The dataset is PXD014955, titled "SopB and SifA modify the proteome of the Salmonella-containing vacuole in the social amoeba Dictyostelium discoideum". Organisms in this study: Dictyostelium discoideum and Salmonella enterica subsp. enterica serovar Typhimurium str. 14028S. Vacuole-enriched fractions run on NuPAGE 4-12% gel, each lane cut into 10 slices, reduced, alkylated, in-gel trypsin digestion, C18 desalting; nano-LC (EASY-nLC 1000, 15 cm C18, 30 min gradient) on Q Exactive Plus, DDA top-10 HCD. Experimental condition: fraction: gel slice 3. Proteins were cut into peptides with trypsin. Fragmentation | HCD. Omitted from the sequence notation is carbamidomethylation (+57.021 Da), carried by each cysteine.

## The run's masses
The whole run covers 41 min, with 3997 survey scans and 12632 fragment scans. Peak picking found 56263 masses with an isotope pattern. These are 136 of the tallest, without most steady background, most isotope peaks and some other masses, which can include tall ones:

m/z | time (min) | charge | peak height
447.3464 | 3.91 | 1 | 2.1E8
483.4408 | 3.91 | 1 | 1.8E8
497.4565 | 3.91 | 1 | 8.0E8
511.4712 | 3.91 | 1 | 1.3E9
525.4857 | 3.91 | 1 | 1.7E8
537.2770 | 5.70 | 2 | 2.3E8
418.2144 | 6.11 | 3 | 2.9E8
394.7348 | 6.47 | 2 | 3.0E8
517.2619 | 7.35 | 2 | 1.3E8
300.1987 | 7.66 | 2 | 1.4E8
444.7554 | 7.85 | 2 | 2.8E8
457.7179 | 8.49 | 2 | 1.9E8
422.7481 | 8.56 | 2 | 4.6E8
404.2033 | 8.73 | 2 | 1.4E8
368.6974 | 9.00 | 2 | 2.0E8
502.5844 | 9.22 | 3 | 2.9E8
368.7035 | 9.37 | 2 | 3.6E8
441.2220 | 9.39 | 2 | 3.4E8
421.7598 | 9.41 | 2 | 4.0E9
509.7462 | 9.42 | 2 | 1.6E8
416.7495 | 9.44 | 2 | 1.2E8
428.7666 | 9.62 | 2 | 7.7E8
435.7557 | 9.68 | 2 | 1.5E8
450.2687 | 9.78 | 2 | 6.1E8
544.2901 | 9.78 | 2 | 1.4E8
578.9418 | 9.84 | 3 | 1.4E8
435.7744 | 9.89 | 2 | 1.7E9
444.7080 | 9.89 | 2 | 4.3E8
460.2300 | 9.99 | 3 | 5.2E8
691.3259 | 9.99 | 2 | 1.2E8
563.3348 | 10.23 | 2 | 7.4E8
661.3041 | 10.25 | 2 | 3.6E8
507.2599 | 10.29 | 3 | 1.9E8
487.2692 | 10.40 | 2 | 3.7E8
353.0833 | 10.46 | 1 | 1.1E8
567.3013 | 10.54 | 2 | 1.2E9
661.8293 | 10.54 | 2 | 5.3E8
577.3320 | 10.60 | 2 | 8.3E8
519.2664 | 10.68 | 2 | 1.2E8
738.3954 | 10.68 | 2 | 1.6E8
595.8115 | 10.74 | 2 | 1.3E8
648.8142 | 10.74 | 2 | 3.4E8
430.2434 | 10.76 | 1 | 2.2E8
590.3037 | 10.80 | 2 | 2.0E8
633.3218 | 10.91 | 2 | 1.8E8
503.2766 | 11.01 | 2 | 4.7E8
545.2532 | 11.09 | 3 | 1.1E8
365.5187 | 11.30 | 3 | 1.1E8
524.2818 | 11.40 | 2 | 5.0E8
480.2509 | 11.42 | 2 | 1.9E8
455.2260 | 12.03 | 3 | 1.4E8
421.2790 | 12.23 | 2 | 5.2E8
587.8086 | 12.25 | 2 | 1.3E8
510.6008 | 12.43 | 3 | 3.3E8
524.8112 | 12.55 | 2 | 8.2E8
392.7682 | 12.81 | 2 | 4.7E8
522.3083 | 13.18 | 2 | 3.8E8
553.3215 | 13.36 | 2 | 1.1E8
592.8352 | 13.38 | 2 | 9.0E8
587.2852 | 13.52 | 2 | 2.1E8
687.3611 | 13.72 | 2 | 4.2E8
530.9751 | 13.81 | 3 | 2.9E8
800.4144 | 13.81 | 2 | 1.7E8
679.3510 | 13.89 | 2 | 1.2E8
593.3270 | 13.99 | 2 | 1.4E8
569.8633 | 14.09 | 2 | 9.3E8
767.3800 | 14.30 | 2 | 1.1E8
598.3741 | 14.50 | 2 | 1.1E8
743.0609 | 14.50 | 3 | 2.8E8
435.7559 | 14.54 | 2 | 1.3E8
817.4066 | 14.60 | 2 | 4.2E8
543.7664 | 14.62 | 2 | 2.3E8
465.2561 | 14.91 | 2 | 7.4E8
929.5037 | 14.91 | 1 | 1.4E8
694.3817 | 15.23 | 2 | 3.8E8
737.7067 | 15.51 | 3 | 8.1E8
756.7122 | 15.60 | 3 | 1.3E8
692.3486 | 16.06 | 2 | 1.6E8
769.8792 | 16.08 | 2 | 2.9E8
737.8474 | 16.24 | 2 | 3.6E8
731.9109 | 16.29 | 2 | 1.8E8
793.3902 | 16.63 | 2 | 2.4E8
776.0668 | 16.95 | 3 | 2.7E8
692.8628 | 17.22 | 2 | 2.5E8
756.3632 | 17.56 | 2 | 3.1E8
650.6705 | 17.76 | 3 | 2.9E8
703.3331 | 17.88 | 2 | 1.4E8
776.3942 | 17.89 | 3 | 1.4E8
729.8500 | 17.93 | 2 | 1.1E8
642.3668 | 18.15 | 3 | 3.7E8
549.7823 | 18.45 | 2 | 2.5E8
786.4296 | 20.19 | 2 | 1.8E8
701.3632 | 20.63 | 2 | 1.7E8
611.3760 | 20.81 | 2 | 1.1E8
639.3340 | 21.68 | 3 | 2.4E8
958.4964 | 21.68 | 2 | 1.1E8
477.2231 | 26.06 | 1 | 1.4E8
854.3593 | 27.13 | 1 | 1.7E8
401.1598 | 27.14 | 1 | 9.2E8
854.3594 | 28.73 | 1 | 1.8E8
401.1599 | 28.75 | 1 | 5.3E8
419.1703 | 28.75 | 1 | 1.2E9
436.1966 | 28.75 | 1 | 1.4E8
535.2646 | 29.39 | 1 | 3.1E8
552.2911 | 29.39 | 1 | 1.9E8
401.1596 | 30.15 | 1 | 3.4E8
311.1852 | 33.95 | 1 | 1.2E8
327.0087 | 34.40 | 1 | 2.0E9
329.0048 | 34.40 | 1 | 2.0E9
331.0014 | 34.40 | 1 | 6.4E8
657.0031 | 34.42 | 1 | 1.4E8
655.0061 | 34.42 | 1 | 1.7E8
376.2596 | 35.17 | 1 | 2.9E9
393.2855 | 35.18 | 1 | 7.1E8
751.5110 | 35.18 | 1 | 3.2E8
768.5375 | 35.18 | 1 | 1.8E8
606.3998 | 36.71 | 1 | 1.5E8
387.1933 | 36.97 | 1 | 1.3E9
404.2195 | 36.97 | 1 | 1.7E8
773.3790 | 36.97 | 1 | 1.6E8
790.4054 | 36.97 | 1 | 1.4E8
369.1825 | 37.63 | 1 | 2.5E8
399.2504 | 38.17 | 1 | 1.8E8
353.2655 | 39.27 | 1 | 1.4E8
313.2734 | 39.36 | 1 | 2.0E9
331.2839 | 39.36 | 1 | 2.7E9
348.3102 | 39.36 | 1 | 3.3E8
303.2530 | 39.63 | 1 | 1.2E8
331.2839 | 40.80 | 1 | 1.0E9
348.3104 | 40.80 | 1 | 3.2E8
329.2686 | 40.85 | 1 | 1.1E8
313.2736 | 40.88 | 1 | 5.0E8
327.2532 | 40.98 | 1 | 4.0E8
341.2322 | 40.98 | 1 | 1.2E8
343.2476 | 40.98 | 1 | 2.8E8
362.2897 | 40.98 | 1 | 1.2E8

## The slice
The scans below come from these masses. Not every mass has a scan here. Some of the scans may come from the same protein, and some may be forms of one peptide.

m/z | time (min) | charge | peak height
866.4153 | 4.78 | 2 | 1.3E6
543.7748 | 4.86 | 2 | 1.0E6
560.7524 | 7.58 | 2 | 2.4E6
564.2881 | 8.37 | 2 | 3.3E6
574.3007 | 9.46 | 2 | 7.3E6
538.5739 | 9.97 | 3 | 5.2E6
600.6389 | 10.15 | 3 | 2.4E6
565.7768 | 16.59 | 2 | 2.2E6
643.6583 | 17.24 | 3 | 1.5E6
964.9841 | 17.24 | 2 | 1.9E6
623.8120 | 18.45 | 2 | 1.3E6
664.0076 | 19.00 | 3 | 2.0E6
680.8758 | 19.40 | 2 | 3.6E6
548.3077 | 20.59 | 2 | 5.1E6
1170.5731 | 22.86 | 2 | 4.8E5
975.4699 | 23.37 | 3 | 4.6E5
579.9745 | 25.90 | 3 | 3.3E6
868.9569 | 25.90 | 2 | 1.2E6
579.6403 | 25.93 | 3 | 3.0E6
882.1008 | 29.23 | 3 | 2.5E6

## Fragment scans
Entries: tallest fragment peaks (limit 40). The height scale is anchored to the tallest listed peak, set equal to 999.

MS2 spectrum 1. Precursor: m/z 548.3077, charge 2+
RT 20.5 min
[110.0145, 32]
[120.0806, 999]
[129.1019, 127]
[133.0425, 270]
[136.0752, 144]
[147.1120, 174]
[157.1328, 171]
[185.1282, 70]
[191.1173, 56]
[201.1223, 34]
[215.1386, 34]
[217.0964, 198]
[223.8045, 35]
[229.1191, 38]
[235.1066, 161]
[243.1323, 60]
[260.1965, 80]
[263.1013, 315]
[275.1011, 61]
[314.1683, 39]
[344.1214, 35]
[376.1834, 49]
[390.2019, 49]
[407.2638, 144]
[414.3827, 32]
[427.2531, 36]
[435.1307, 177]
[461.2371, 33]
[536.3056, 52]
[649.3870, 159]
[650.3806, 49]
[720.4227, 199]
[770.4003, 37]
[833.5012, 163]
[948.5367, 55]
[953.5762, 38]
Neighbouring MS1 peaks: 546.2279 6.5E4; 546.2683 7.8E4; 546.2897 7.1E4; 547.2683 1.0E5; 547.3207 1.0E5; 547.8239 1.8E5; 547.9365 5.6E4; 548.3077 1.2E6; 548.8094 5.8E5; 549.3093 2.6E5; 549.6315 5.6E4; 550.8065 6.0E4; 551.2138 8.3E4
Candidate: FDLALEFLK
ID confidence: 0.99
From: Clustered mitochondria protein homolog (clua, O15818)
Fragment ions: [(120.0806, "immonium F"), (263.1013, "b2+"), (720.4227, "y6+"), (147.1120, "y1+"), (157.1328, "LA-CO internal"), (833.5012, "y7+"), (235.1066, "a2+"), (649.3870, "y5+"), (407.2638, "y3+"), (129.1019, "y1-H2O+"), (260.1965, "y2+"), (185.1282, "LA internal"), (243.1323, "LE internal"), (948.5367, "y8+"), (536.3056, "y4+"), (376.1834, "b3+"), (390.2019, "LEF internal"), (314.1683, "ALE internal"), (229.1191, "DL internal"), (427.2531, "LALE internal"), (201.1223, "DL-CO internal"), (215.1386, "LE-CO internal"), (461.2371, "ALEF internal")]

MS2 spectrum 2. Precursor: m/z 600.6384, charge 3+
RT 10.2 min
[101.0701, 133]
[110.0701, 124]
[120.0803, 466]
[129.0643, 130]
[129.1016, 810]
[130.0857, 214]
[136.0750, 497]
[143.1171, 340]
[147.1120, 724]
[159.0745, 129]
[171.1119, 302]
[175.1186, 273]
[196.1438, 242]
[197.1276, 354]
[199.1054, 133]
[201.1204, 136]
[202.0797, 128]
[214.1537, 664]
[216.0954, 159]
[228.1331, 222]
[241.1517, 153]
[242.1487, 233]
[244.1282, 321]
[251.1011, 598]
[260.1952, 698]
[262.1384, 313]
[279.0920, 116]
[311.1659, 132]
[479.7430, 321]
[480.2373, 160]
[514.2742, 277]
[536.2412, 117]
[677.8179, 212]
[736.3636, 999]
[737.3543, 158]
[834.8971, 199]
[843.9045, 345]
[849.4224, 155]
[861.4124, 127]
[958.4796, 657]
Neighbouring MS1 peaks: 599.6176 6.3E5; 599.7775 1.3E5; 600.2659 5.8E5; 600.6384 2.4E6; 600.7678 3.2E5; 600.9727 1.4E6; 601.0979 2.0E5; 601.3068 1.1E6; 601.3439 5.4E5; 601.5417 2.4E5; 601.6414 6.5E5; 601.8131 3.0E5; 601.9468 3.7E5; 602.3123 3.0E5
Candidate: LGGTPEEQQKDIEDLK
ID confidence: 0.90
From: Clustered mitochondria protein homolog (clua, O15818)
Fragment ions: [(736.3636, "y12++"), (129.1016, "y1-H2O+"), (147.1120, "y1+"), (260.1952, "y2+"), (843.9045, "y15++"), (143.1171, "a2+"), (171.1119, "b2+"), (228.1331, "b3+"), (130.0857, "y1-NH3+"), (834.8971, "y15-H2O++"), (216.0954, "GGT internal"), (101.0701, "immonium Q"), (311.1659, "b4-H2O+")]

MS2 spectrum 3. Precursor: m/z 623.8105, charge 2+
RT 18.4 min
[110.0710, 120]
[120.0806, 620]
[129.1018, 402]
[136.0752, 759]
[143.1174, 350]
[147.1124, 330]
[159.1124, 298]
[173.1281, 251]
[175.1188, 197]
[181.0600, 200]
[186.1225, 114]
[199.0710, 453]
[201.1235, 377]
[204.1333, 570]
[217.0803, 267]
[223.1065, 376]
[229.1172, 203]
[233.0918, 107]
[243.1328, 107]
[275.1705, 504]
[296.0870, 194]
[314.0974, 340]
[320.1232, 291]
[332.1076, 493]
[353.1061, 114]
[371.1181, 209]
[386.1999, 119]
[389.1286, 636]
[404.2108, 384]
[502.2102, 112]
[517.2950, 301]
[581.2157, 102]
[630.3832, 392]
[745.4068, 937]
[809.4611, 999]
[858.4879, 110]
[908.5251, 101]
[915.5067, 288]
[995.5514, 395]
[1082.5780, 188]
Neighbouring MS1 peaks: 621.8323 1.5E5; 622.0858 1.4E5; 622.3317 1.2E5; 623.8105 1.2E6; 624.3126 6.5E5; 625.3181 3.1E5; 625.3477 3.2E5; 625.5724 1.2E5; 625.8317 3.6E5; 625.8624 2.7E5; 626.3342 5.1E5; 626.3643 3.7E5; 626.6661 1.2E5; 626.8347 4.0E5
Candidate: [+27.9949]-STDGLDLLEAGK
ID confidence: 0.85
From: Clustered mitochondria protein homolog (clua, O15818)
Fragment ions: [(745.4068, "y7+"), (389.1286, "b4+"), (204.1333, "y2+"), (275.1705, "y3+"), (332.1076, "b3+"), (199.0710, "b2-H2O+"), (129.1018, "y1-H2O+"), (630.3832, "y6+"), (404.2108, "y4+"), (201.1235, "LD-CO internal"), (314.0974, "b3-H2O+"), (147.1124, "y1+"), (517.2950, "y5+"), (915.5067, "y9+"), (217.0803, "b2+"), (371.1181, "b4-H2O+"), (229.1172, "LD internal"), (386.1999, "y4-H2O+"), (186.1225, "y2-H2O+"), (502.2102, "b5+"), (858.4879, "y8+"), (243.1328, "LE internal")]

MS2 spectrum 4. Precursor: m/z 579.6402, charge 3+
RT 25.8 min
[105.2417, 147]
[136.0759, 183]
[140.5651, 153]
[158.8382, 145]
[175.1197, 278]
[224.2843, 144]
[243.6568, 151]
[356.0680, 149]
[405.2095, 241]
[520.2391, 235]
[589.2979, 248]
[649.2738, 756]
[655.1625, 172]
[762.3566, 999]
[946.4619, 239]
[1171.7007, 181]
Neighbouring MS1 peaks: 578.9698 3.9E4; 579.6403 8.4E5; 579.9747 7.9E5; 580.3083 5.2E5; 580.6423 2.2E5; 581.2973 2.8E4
Candidate: ASIYTAIAAILEDTER
ID confidence: 0.90
From: Clustered mitochondria protein homolog (clua, O15818)
Fragment ions: [(762.3566, "y6+"), (649.2738, "y5+"), (175.1197, "y1+"), (589.2979, "b6-H2O+"), (405.2095, "y3+"), (520.2391, "y4+"), (136.0759, "immonium Y")]

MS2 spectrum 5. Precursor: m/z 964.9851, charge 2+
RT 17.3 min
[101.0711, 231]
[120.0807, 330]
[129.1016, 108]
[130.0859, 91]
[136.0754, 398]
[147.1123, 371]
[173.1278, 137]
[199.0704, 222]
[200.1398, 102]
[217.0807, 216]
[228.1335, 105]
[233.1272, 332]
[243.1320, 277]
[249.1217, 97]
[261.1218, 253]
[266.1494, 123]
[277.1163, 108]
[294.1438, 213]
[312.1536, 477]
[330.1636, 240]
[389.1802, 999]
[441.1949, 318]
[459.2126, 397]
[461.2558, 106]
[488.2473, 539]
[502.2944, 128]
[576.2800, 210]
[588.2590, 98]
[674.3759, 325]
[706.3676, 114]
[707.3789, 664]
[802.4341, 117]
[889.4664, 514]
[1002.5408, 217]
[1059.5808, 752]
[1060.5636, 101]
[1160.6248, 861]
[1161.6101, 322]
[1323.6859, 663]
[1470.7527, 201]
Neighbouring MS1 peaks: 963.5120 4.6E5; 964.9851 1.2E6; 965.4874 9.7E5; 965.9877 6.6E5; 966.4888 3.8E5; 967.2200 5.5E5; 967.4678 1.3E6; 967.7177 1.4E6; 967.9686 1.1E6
Candidate: ESLEFYTGLSQTANQIK
ID confidence: 0.99
From: Clustered mitochondria protein homolog (clua, O15818)
Fragment ions: [(1160.6248, "y11+"), (1059.5808, "y10+"), (1323.6859, "y12+"), (889.4664, "y8+"), (312.1536, "b3-H2O+"), (136.0754, "immonium Y"), (459.2126, "b4+"), (147.1123, "y1+"), (120.0807, "immonium F"), (674.3759, "y6+"), (441.1949, "b4-H2O+"), (243.1320, "LE internal"), (330.1636, "b3+"), (101.0711, "immonium Q"), (199.0704, "b2-H2O+"), (1002.5408, "y9+"), (217.0807, "b2+"), (1470.7527, "y13+"), (502.2944, "y4+"), (802.4341, "y7+"), (129.1016, "y1-H2O+"), (277.1163, "EF internal"), (588.2590, "b5-H2O+"), (249.1217, "EF-CO internal"), (130.0859, "y1-NH3+")]

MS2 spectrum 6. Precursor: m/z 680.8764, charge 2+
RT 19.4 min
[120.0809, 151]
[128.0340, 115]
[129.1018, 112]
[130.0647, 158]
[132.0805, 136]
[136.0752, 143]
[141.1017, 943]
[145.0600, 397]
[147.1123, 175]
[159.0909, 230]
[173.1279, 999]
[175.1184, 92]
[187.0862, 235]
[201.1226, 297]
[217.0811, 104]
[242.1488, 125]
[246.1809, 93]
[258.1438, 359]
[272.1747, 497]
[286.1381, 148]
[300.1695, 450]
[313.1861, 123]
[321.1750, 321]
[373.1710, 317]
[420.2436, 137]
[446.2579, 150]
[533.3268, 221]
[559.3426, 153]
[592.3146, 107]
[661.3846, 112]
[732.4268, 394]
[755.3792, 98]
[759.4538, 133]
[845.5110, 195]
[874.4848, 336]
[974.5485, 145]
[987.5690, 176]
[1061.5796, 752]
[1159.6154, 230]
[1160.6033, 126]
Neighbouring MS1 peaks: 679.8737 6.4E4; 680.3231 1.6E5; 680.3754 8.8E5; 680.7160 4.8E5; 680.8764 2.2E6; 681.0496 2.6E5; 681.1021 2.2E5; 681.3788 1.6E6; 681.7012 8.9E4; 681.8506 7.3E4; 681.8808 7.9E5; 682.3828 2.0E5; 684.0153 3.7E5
Candidate: LWSEIAQLVSSK
ID confidence: 0.99
From: Clustered mitochondria protein homolog (clua, O15818)
Fragment ions: [(1061.5796, "y10+"), (272.1747, "a2+"), (300.1695, "b2+"), (732.4268, "y7+"), (321.1750, "y3+"), (159.0909, "immonium W"), (533.3268, "y5+"), (845.5110, "y8+"), (147.1123, "y1+"), (974.5485, "y9+"), (420.2436, "y4+"), (313.1861, "IAQ internal"), (129.1018, "y1-H2O+"), (661.3846, "y6+")]

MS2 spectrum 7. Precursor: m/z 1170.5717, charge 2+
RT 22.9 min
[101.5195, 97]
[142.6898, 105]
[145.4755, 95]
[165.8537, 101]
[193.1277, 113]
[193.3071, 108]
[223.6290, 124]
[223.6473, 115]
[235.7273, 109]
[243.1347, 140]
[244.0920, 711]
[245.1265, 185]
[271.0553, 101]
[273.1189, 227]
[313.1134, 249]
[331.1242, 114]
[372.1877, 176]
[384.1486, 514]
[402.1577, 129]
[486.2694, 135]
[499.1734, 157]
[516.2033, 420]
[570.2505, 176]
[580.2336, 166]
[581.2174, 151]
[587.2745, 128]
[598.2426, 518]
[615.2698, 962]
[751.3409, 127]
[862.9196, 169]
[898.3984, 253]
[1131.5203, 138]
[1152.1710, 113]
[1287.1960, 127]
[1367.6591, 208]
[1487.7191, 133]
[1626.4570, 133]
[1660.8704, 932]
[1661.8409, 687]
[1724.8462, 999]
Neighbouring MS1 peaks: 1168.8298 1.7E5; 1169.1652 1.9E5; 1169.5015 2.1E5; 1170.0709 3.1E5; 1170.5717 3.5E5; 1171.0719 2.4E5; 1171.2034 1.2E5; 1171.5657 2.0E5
Candidate: NESANVPFIQDLLFNEM[+15.9949]VSR picked at isotope +1
ID confidence: 0.90
From: Clustered mitochondria protein homolog (clua, O15818)
Fragment ions: [(1724.8462, "y14+"), (615.2698, "b6+"), (1660.8704, "y14-CH4SO+"), (244.0920, "b2+"), (598.2426, "b6-NH3+"), (384.1486, "b4-H2O+"), (516.2033, "b5+"), (898.3984, "y7+"), (313.1134, "b3-H2O+"), (273.1189, "SAN internal"), (1367.6591, "y11+"), (245.1265, "y2-NH3+"), (372.1877, "SANV internal"), (499.1734, "b5-NH3+"), (486.2694, "PFIQ internal"), (402.1577, "b4+"), (587.2745, "a6+"), (751.3409, "y6+"), (331.1242, "b3+")]

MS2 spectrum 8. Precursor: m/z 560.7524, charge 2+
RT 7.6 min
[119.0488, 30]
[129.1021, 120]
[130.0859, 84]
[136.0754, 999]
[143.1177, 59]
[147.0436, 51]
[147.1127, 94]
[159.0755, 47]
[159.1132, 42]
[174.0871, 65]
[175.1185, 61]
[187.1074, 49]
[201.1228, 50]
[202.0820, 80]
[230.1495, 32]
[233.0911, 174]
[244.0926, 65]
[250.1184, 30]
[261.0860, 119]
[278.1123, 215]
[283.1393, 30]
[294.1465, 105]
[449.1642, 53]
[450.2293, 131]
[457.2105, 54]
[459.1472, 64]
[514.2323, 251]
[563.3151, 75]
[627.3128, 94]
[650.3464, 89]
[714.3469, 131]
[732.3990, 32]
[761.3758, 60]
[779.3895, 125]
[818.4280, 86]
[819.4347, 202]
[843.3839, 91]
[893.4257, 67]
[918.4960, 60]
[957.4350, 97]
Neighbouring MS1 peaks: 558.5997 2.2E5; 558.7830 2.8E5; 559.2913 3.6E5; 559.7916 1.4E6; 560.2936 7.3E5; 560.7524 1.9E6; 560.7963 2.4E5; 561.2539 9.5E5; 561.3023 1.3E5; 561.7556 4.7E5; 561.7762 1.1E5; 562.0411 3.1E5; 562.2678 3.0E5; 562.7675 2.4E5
Candidate: YNESIGYM[+15.9949]K
ID confidence: 0.99
From: Clustered mitochondria protein homolog (clua, O15818)
Fragment ions: [(136.0754, "immonium Y"), (514.2323, "y4+"), (278.1123, "b2+"), (714.3469, "y6+"), (779.3895, "y7-CH4SO+"), (129.1021, "y1-H2O+"), (261.0860, "b2-NH3+"), (294.1465, "y2+"), (957.4350, "y8+"), (627.3128, "y5+"), (147.1127, "y1+"), (843.3839, "y7+"), (650.3464, "y6-CH4SO+"), (130.0859, "y1-NH3+"), (563.3151, "y5-CH4SO+"), (244.0926, "NE internal"), (457.2105, "y3+"), (201.1228, "SI internal"), (230.1495, "y2-CH4SO+"), (250.1184, "a2+")]

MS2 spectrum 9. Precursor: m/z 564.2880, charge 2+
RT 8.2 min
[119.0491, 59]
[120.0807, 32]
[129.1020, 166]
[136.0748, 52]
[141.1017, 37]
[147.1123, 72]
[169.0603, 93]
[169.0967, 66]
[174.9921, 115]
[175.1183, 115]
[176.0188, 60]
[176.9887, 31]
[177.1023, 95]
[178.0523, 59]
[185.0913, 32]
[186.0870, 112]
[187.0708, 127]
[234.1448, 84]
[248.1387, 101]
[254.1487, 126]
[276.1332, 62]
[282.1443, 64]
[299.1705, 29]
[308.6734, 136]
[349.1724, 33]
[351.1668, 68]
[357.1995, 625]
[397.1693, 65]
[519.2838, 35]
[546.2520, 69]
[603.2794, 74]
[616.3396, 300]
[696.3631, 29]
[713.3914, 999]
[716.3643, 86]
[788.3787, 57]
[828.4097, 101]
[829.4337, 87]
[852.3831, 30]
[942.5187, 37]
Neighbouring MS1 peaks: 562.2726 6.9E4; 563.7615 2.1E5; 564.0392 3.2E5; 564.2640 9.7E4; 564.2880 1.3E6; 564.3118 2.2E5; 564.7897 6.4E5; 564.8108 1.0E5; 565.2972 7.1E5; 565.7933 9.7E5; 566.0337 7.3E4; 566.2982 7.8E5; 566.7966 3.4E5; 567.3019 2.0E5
Candidate: EGIDPPTATAR
ID confidence: 0.99
From: Clustered mitochondria protein homolog (clua, O15818)
Fragment ions: [(713.3914, "y7+"), (357.1995, "y7++"), (616.3396, "y6+"), (308.6734, "y6++"), (187.0708, "b2+"), (175.1183, "y1+"), (169.0603, "b2-H2O+"), (397.1693, "b4-H2O+"), (282.1443, "b3-H2O+"), (519.2838, "y5+"), (696.3631, "y7-NH3+")]

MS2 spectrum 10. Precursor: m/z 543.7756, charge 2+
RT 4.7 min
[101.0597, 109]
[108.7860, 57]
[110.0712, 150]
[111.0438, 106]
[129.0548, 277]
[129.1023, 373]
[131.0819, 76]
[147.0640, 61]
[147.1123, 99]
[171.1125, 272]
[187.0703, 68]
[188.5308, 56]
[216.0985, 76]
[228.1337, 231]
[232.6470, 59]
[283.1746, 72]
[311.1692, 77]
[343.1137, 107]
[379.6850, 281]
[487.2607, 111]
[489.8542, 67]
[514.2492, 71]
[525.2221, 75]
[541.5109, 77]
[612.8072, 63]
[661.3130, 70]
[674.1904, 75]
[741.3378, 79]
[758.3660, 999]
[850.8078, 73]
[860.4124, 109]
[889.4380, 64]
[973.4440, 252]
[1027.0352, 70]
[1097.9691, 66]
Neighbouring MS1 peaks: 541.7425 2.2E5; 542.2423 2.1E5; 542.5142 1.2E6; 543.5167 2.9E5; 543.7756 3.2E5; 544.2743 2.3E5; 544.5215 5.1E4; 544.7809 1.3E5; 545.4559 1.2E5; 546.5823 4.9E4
Compared with scan 2, this peptide measures about 713.36 Da lighter. The peaks in common include scan 2's b2+, b3+ and y1+. Moved by the same mass, divided by the ion's charge: scan 2's y12++ to 379.6850 (y6++ here).
Candidate: LGGTPEEQQK
ID confidence: 0.95
From: Clustered mitochondria protein homolog (clua, O15818)
Fragment ions: [(758.3660, "y6+"), (129.1023, "y1-H2O+"), (379.6850, "y6++"), (171.1125, "b2+"), (228.1337, "b3+"), (147.1123, "y1+"), (741.3378, "y6-NH3+"), (311.1692, "b4-H2O+"), (216.0985, "GGT internal"), (661.3130, "y5+")]

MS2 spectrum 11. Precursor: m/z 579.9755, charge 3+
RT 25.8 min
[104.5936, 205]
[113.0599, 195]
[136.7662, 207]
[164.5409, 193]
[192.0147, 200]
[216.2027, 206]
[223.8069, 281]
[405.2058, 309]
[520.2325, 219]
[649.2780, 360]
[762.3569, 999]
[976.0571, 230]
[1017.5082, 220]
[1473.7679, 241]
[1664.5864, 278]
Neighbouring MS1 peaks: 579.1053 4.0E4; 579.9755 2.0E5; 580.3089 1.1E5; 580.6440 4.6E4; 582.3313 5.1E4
Candidate: ASIYTAIAAILEDTER picked at isotope +1
ID confidence: 0.90
From: Clustered mitochondria protein homolog (clua, O15818)
Fragment ions: [(762.3569, "y6+"), (649.2780, "y5+"), (405.2058, "y3+"), (1017.5082, "y9+"), (520.2325, "y4+")]

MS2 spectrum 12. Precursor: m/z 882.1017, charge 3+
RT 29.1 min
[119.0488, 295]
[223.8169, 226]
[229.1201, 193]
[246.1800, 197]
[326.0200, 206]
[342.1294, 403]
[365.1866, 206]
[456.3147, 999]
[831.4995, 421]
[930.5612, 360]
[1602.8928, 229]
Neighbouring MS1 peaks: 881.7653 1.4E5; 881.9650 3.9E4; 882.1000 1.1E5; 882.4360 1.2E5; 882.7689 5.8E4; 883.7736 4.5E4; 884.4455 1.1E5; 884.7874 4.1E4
Candidate: DYNFTTDAPFSPEDIVDLFPIVK picked at isotope +1
ID confidence: 0.60
From: Clustered mitochondria protein homolog (clua, O15818), if the peptide is right
Fragment ions: [(456.3147, "y4+"), (831.4995, "y7+"), (342.1294, "PED internal"), (930.5612, "y8+"), (246.1800, "y2+"), (229.1201, "DI internal")]

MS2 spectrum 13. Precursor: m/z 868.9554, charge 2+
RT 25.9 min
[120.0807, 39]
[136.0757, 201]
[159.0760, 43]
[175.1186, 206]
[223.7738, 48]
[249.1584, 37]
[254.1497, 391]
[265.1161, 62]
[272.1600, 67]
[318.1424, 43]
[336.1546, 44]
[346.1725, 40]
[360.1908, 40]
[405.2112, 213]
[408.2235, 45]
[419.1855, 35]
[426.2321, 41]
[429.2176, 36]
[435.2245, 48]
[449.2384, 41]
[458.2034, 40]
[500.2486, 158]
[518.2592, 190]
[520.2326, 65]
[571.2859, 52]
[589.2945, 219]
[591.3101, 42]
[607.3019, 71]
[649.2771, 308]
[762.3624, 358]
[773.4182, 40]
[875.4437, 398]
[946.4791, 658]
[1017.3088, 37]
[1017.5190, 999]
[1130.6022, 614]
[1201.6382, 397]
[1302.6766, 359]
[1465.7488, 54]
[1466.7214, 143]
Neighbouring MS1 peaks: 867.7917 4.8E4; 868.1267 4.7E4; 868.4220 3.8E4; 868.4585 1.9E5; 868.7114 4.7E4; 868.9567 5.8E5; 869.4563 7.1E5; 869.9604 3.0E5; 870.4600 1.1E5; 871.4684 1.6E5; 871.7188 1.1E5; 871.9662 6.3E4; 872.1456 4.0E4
The same neutral mass as scan 4, at another charge and at about the same time. The peaks in common include scan 4's y1+, y3+, y4+, y5+ and y6+.
Candidate: ASIYTAIAAILEDTER
ID confidence: 0.99
From: Clustered mitochondria protein homolog (clua, O15818)
Fragment ions: [(1017.5190, "y9+"), (946.4791, "y8+"), (1130.6022, "y10+"), (875.4437, "y7+"), (1201.6382, "y11+"), (254.1497, "b3-H2O+"), (1302.6766, "y12+"), (762.3624, "y6+"), (649.2771, "y5+"), (589.2945, "b6-H2O+"), (405.2112, "y3+"), (175.1186, "y1+"), (136.0757, "immonium Y"), (518.2592, "b5-H2O+"), (607.3019, "b6+"), (272.1600, "b3+"), (520.2326, "y4+"), (265.1161, "YT internal"), (1465.7488, "y13+"), (435.2245, "b4+"), (336.1546, "YTA internal"), (159.0760, "b2+"), (318.1424, "YTA-H2O internal"), (449.2384, "IYTA internal"), (773.4182, "b8-H2O+")]

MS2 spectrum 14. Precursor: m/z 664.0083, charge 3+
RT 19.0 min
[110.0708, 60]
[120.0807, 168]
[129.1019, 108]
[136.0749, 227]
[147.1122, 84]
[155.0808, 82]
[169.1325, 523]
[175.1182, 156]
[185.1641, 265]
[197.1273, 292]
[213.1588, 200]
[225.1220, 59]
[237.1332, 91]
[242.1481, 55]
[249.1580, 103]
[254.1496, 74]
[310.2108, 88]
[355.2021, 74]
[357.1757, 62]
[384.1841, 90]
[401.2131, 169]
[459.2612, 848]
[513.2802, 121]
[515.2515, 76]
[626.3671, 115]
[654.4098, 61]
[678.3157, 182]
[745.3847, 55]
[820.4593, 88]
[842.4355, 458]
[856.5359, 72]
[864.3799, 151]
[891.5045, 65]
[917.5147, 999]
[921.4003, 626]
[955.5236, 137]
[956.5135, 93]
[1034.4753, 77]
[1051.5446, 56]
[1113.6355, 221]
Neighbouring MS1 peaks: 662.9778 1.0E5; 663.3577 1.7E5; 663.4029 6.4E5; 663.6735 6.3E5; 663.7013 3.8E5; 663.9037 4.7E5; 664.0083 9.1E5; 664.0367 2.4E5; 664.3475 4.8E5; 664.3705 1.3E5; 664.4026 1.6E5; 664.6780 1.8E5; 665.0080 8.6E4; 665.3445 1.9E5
Candidate: HVLYLTDLLGGEYNPER picked at isotope +1
ID confidence: 0.99
From: Clustered mitochondria protein homolog (clua, O15818)
Fragment ions: [(921.4003, "y8+"), (842.4355, "b7+"), (136.0749, "immonium Y"), (678.3157, "y5+"), (401.2131, "y3+"), (175.1182, "y1+"), (864.3799, "y7+"), (955.5236, "b8+"), (513.2802, "b4+"), (626.3671, "b5+"), (237.1332, "b2+"), (384.1841, "y3-NH3+"), (1034.4753, "y9+"), (515.2515, "y4+"), (355.2021, "b6-H2O++"), (357.1757, "LGGE internal"), (110.0708, "immonium H")]

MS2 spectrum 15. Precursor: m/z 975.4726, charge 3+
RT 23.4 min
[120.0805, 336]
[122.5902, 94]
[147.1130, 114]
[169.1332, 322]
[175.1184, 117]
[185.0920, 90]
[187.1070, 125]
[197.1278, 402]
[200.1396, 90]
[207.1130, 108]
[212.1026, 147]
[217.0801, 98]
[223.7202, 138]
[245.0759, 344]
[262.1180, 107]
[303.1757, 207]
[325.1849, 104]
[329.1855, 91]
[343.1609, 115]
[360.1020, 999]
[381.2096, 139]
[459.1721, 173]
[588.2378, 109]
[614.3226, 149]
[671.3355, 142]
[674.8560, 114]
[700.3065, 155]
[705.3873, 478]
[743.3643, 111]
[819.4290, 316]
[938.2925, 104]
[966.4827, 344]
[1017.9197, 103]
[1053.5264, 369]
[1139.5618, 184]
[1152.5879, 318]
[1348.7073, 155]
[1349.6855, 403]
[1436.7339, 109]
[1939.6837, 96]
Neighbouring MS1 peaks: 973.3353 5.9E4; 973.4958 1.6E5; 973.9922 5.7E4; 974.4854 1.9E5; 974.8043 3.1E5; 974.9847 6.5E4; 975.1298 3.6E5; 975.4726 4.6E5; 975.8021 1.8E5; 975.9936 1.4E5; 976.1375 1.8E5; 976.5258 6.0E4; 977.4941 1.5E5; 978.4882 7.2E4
Candidate: DEDVQLTEEDLAQSPVVSFNPNLFSK picked at isotope +3
ID confidence: 0.75
Could also be: DEDVQLTEEDLAQ[+0.9840]SPVVSFNPNLFSK picked at isotope +2 (0.15)
Either deamidation, or the instrument picked a heavier isotope.
From: Clustered mitochondria protein homolog (clua, O15818)
Fragment ions (first sequence): [(360.1020, "b3+"), (705.3873, "y6+"), (197.1278, "PV internal"), (1053.5264, "y9+"), (245.0759, "b2+"), (966.4827, "y8+"), (120.0805, "immonium F"), (169.1332, "PV-CO internal"), (1152.5879, "y10+"), (819.4290, "y7+"), (459.1721, "b4+"), (700.3065, "b6+"), (1348.7073, "y12+"), (212.1026, "NP internal"), (381.2096, "y3+"), (187.1070, "VS internal"), (343.1609, "DVQ internal"), (674.8560, "y12++"), (147.1130, "y1+"), (262.1180, "FN internal"), (325.1849, "PNL internal"), (217.0801, "a2+"), (185.0920, "SP internal")]

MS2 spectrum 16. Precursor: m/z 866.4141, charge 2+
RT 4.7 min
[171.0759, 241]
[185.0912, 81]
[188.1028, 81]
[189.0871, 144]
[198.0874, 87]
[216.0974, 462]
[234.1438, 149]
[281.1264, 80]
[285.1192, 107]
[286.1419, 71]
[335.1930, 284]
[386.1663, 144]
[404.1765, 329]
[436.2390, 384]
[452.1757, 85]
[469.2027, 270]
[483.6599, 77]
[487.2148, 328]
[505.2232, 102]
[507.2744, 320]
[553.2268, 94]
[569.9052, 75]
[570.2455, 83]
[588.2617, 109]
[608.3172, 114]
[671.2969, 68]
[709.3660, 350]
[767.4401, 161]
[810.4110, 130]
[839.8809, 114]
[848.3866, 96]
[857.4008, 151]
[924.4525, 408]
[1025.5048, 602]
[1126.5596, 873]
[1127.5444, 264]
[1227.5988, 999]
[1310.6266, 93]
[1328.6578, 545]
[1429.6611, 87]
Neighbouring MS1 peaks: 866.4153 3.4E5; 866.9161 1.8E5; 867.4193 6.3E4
Candidate: STNTTTTTNTTTATTSK
ID confidence: 0.99
From: Clustered mitochondria protein homolog (clua, O15818)
Fragment ions: [(1227.5988, "y12+"), (1126.5596, "y11+"), (1025.5048, "y10+"), (1328.6578, "y13+"), (216.0974, "TN internal"), (924.4525, "y9+"), (436.2390, "y4+"), (709.3660, "y7+"), (404.1765, "b4+"), (487.2148, "b5-H2O+"), (507.2744, "y5+"), (335.1930, "y3+"), (171.0759, "b2-H2O+"), (857.4008, "parent-H2O++"), (234.1438, "y2+"), (189.0871, "b2+"), (386.1663, "b4-H2O+"), (810.4110, "y8+"), (608.3172, "y6+"), (588.2617, "b6-H2O+"), (285.1192, "b3-H2O+"), (505.2232, "b5+"), (1310.6266, "y13-H2O+"), (198.0874, "TN-H2O internal"), (188.1028, "TN-CO internal")]

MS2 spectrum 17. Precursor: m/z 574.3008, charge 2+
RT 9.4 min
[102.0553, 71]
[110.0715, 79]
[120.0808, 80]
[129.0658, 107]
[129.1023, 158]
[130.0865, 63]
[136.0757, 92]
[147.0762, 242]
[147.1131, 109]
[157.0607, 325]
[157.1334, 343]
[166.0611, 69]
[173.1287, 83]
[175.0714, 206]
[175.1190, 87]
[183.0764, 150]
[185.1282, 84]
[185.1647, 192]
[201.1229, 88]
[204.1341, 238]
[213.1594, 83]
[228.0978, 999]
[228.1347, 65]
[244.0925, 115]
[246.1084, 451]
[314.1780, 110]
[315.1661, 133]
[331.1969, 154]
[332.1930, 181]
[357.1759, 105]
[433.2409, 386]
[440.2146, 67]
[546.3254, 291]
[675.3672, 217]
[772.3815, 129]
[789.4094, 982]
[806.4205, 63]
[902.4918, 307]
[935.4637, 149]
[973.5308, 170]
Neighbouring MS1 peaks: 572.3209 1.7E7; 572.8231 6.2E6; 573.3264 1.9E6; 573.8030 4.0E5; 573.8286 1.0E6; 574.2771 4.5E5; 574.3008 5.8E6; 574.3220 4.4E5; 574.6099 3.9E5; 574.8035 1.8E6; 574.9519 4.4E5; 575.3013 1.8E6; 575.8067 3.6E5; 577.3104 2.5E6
Candidate: SSAINELTQGK
ID confidence: 0.99
From: Clustered mitochondria protein homolog (clua, O15818)
Fragment ions: [(228.0978, "b3-H2O+"), (789.4094, "y7+"), (246.1084, "b3+"), (433.2409, "y4+"), (157.1334, "AI-CO internal"), (157.0607, "b2-H2O+"), (902.4918, "y8+"), (546.3254, "y5+"), (147.0762, "a2+"), (204.1341, "y2+"), (675.3672, "y6+"), (175.0714, "b2+"), (332.1930, "y3+"), (973.5308, "y9+"), (129.1023, "y1-H2O+"), (315.1661, "y3-NH3+"), (772.3815, "y7-NH3+"), (244.0925, "NE internal"), (147.1131, "y1+"), (357.1759, "INE internal"), (185.1282, "AI internal"), (102.0553, "immonium E"), (228.1347, "IN internal"), (130.0865, "y1-NH3+")]

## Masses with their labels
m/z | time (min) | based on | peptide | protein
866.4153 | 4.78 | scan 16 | STNTTTTTNTTTATTSK | clua
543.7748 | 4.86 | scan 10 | LGGTPEEQQK | clua
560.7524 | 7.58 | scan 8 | YNESIGYM[+15.9949]K | clua
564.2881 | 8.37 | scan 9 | EGIDPPTATAR | clua
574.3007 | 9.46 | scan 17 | SSAINELTQGK | clua
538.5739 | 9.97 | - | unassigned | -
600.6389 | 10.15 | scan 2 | LGGTPEEQQKDIEDLK | clua
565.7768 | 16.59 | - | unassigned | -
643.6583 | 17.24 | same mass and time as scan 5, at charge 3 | ESLEFYTGLSQTANQIK | clua
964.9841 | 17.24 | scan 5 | ESLEFYTGLSQTANQIK | clua
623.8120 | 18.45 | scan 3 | [+27.9949]-STDGLDLLEAGK | clua
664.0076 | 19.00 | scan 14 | HVLYLTDLLGGEYNPER picked at isotope +1 | clua
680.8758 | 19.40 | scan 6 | LWSEIAQLVSSK | clua
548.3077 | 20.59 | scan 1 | FDLALEFLK | clua
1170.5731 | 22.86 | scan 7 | NESANVPFIQDLLFNEM[+15.9949]VSR picked at isotope +1 | clua
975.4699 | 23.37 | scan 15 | DEDVQLTEEDLAQSPVVSFNPNLFSK picked at isotope +3 (uncertain) | clua
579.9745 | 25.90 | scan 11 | ASIYTAIAAILEDTER picked at isotope +1 | clua
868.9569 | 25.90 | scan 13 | ASIYTAIAAILEDTER | clua
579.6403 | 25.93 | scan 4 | ASIYTAIAAILEDTER | clua
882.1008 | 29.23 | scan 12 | DYNFTTDAPFSPEDIVDLFPIVK picked at isotope +1 (uncertain) | clua, if the peptide is right

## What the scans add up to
- Scans 1, 2, 3, 4, 5, 6, 7, 8, 9, 10, 11, 13, 14, 15, 16 and 17: 14 peptides of Clustered mitochondria protein homolog (clua, O15818). These scans cover residues 693-729, 732-747, 798-817, 868-890, 952-963, 1055-1105, 1166-1182 and 1248-1264 of its 1320 residues. Scan 12 may belong here too.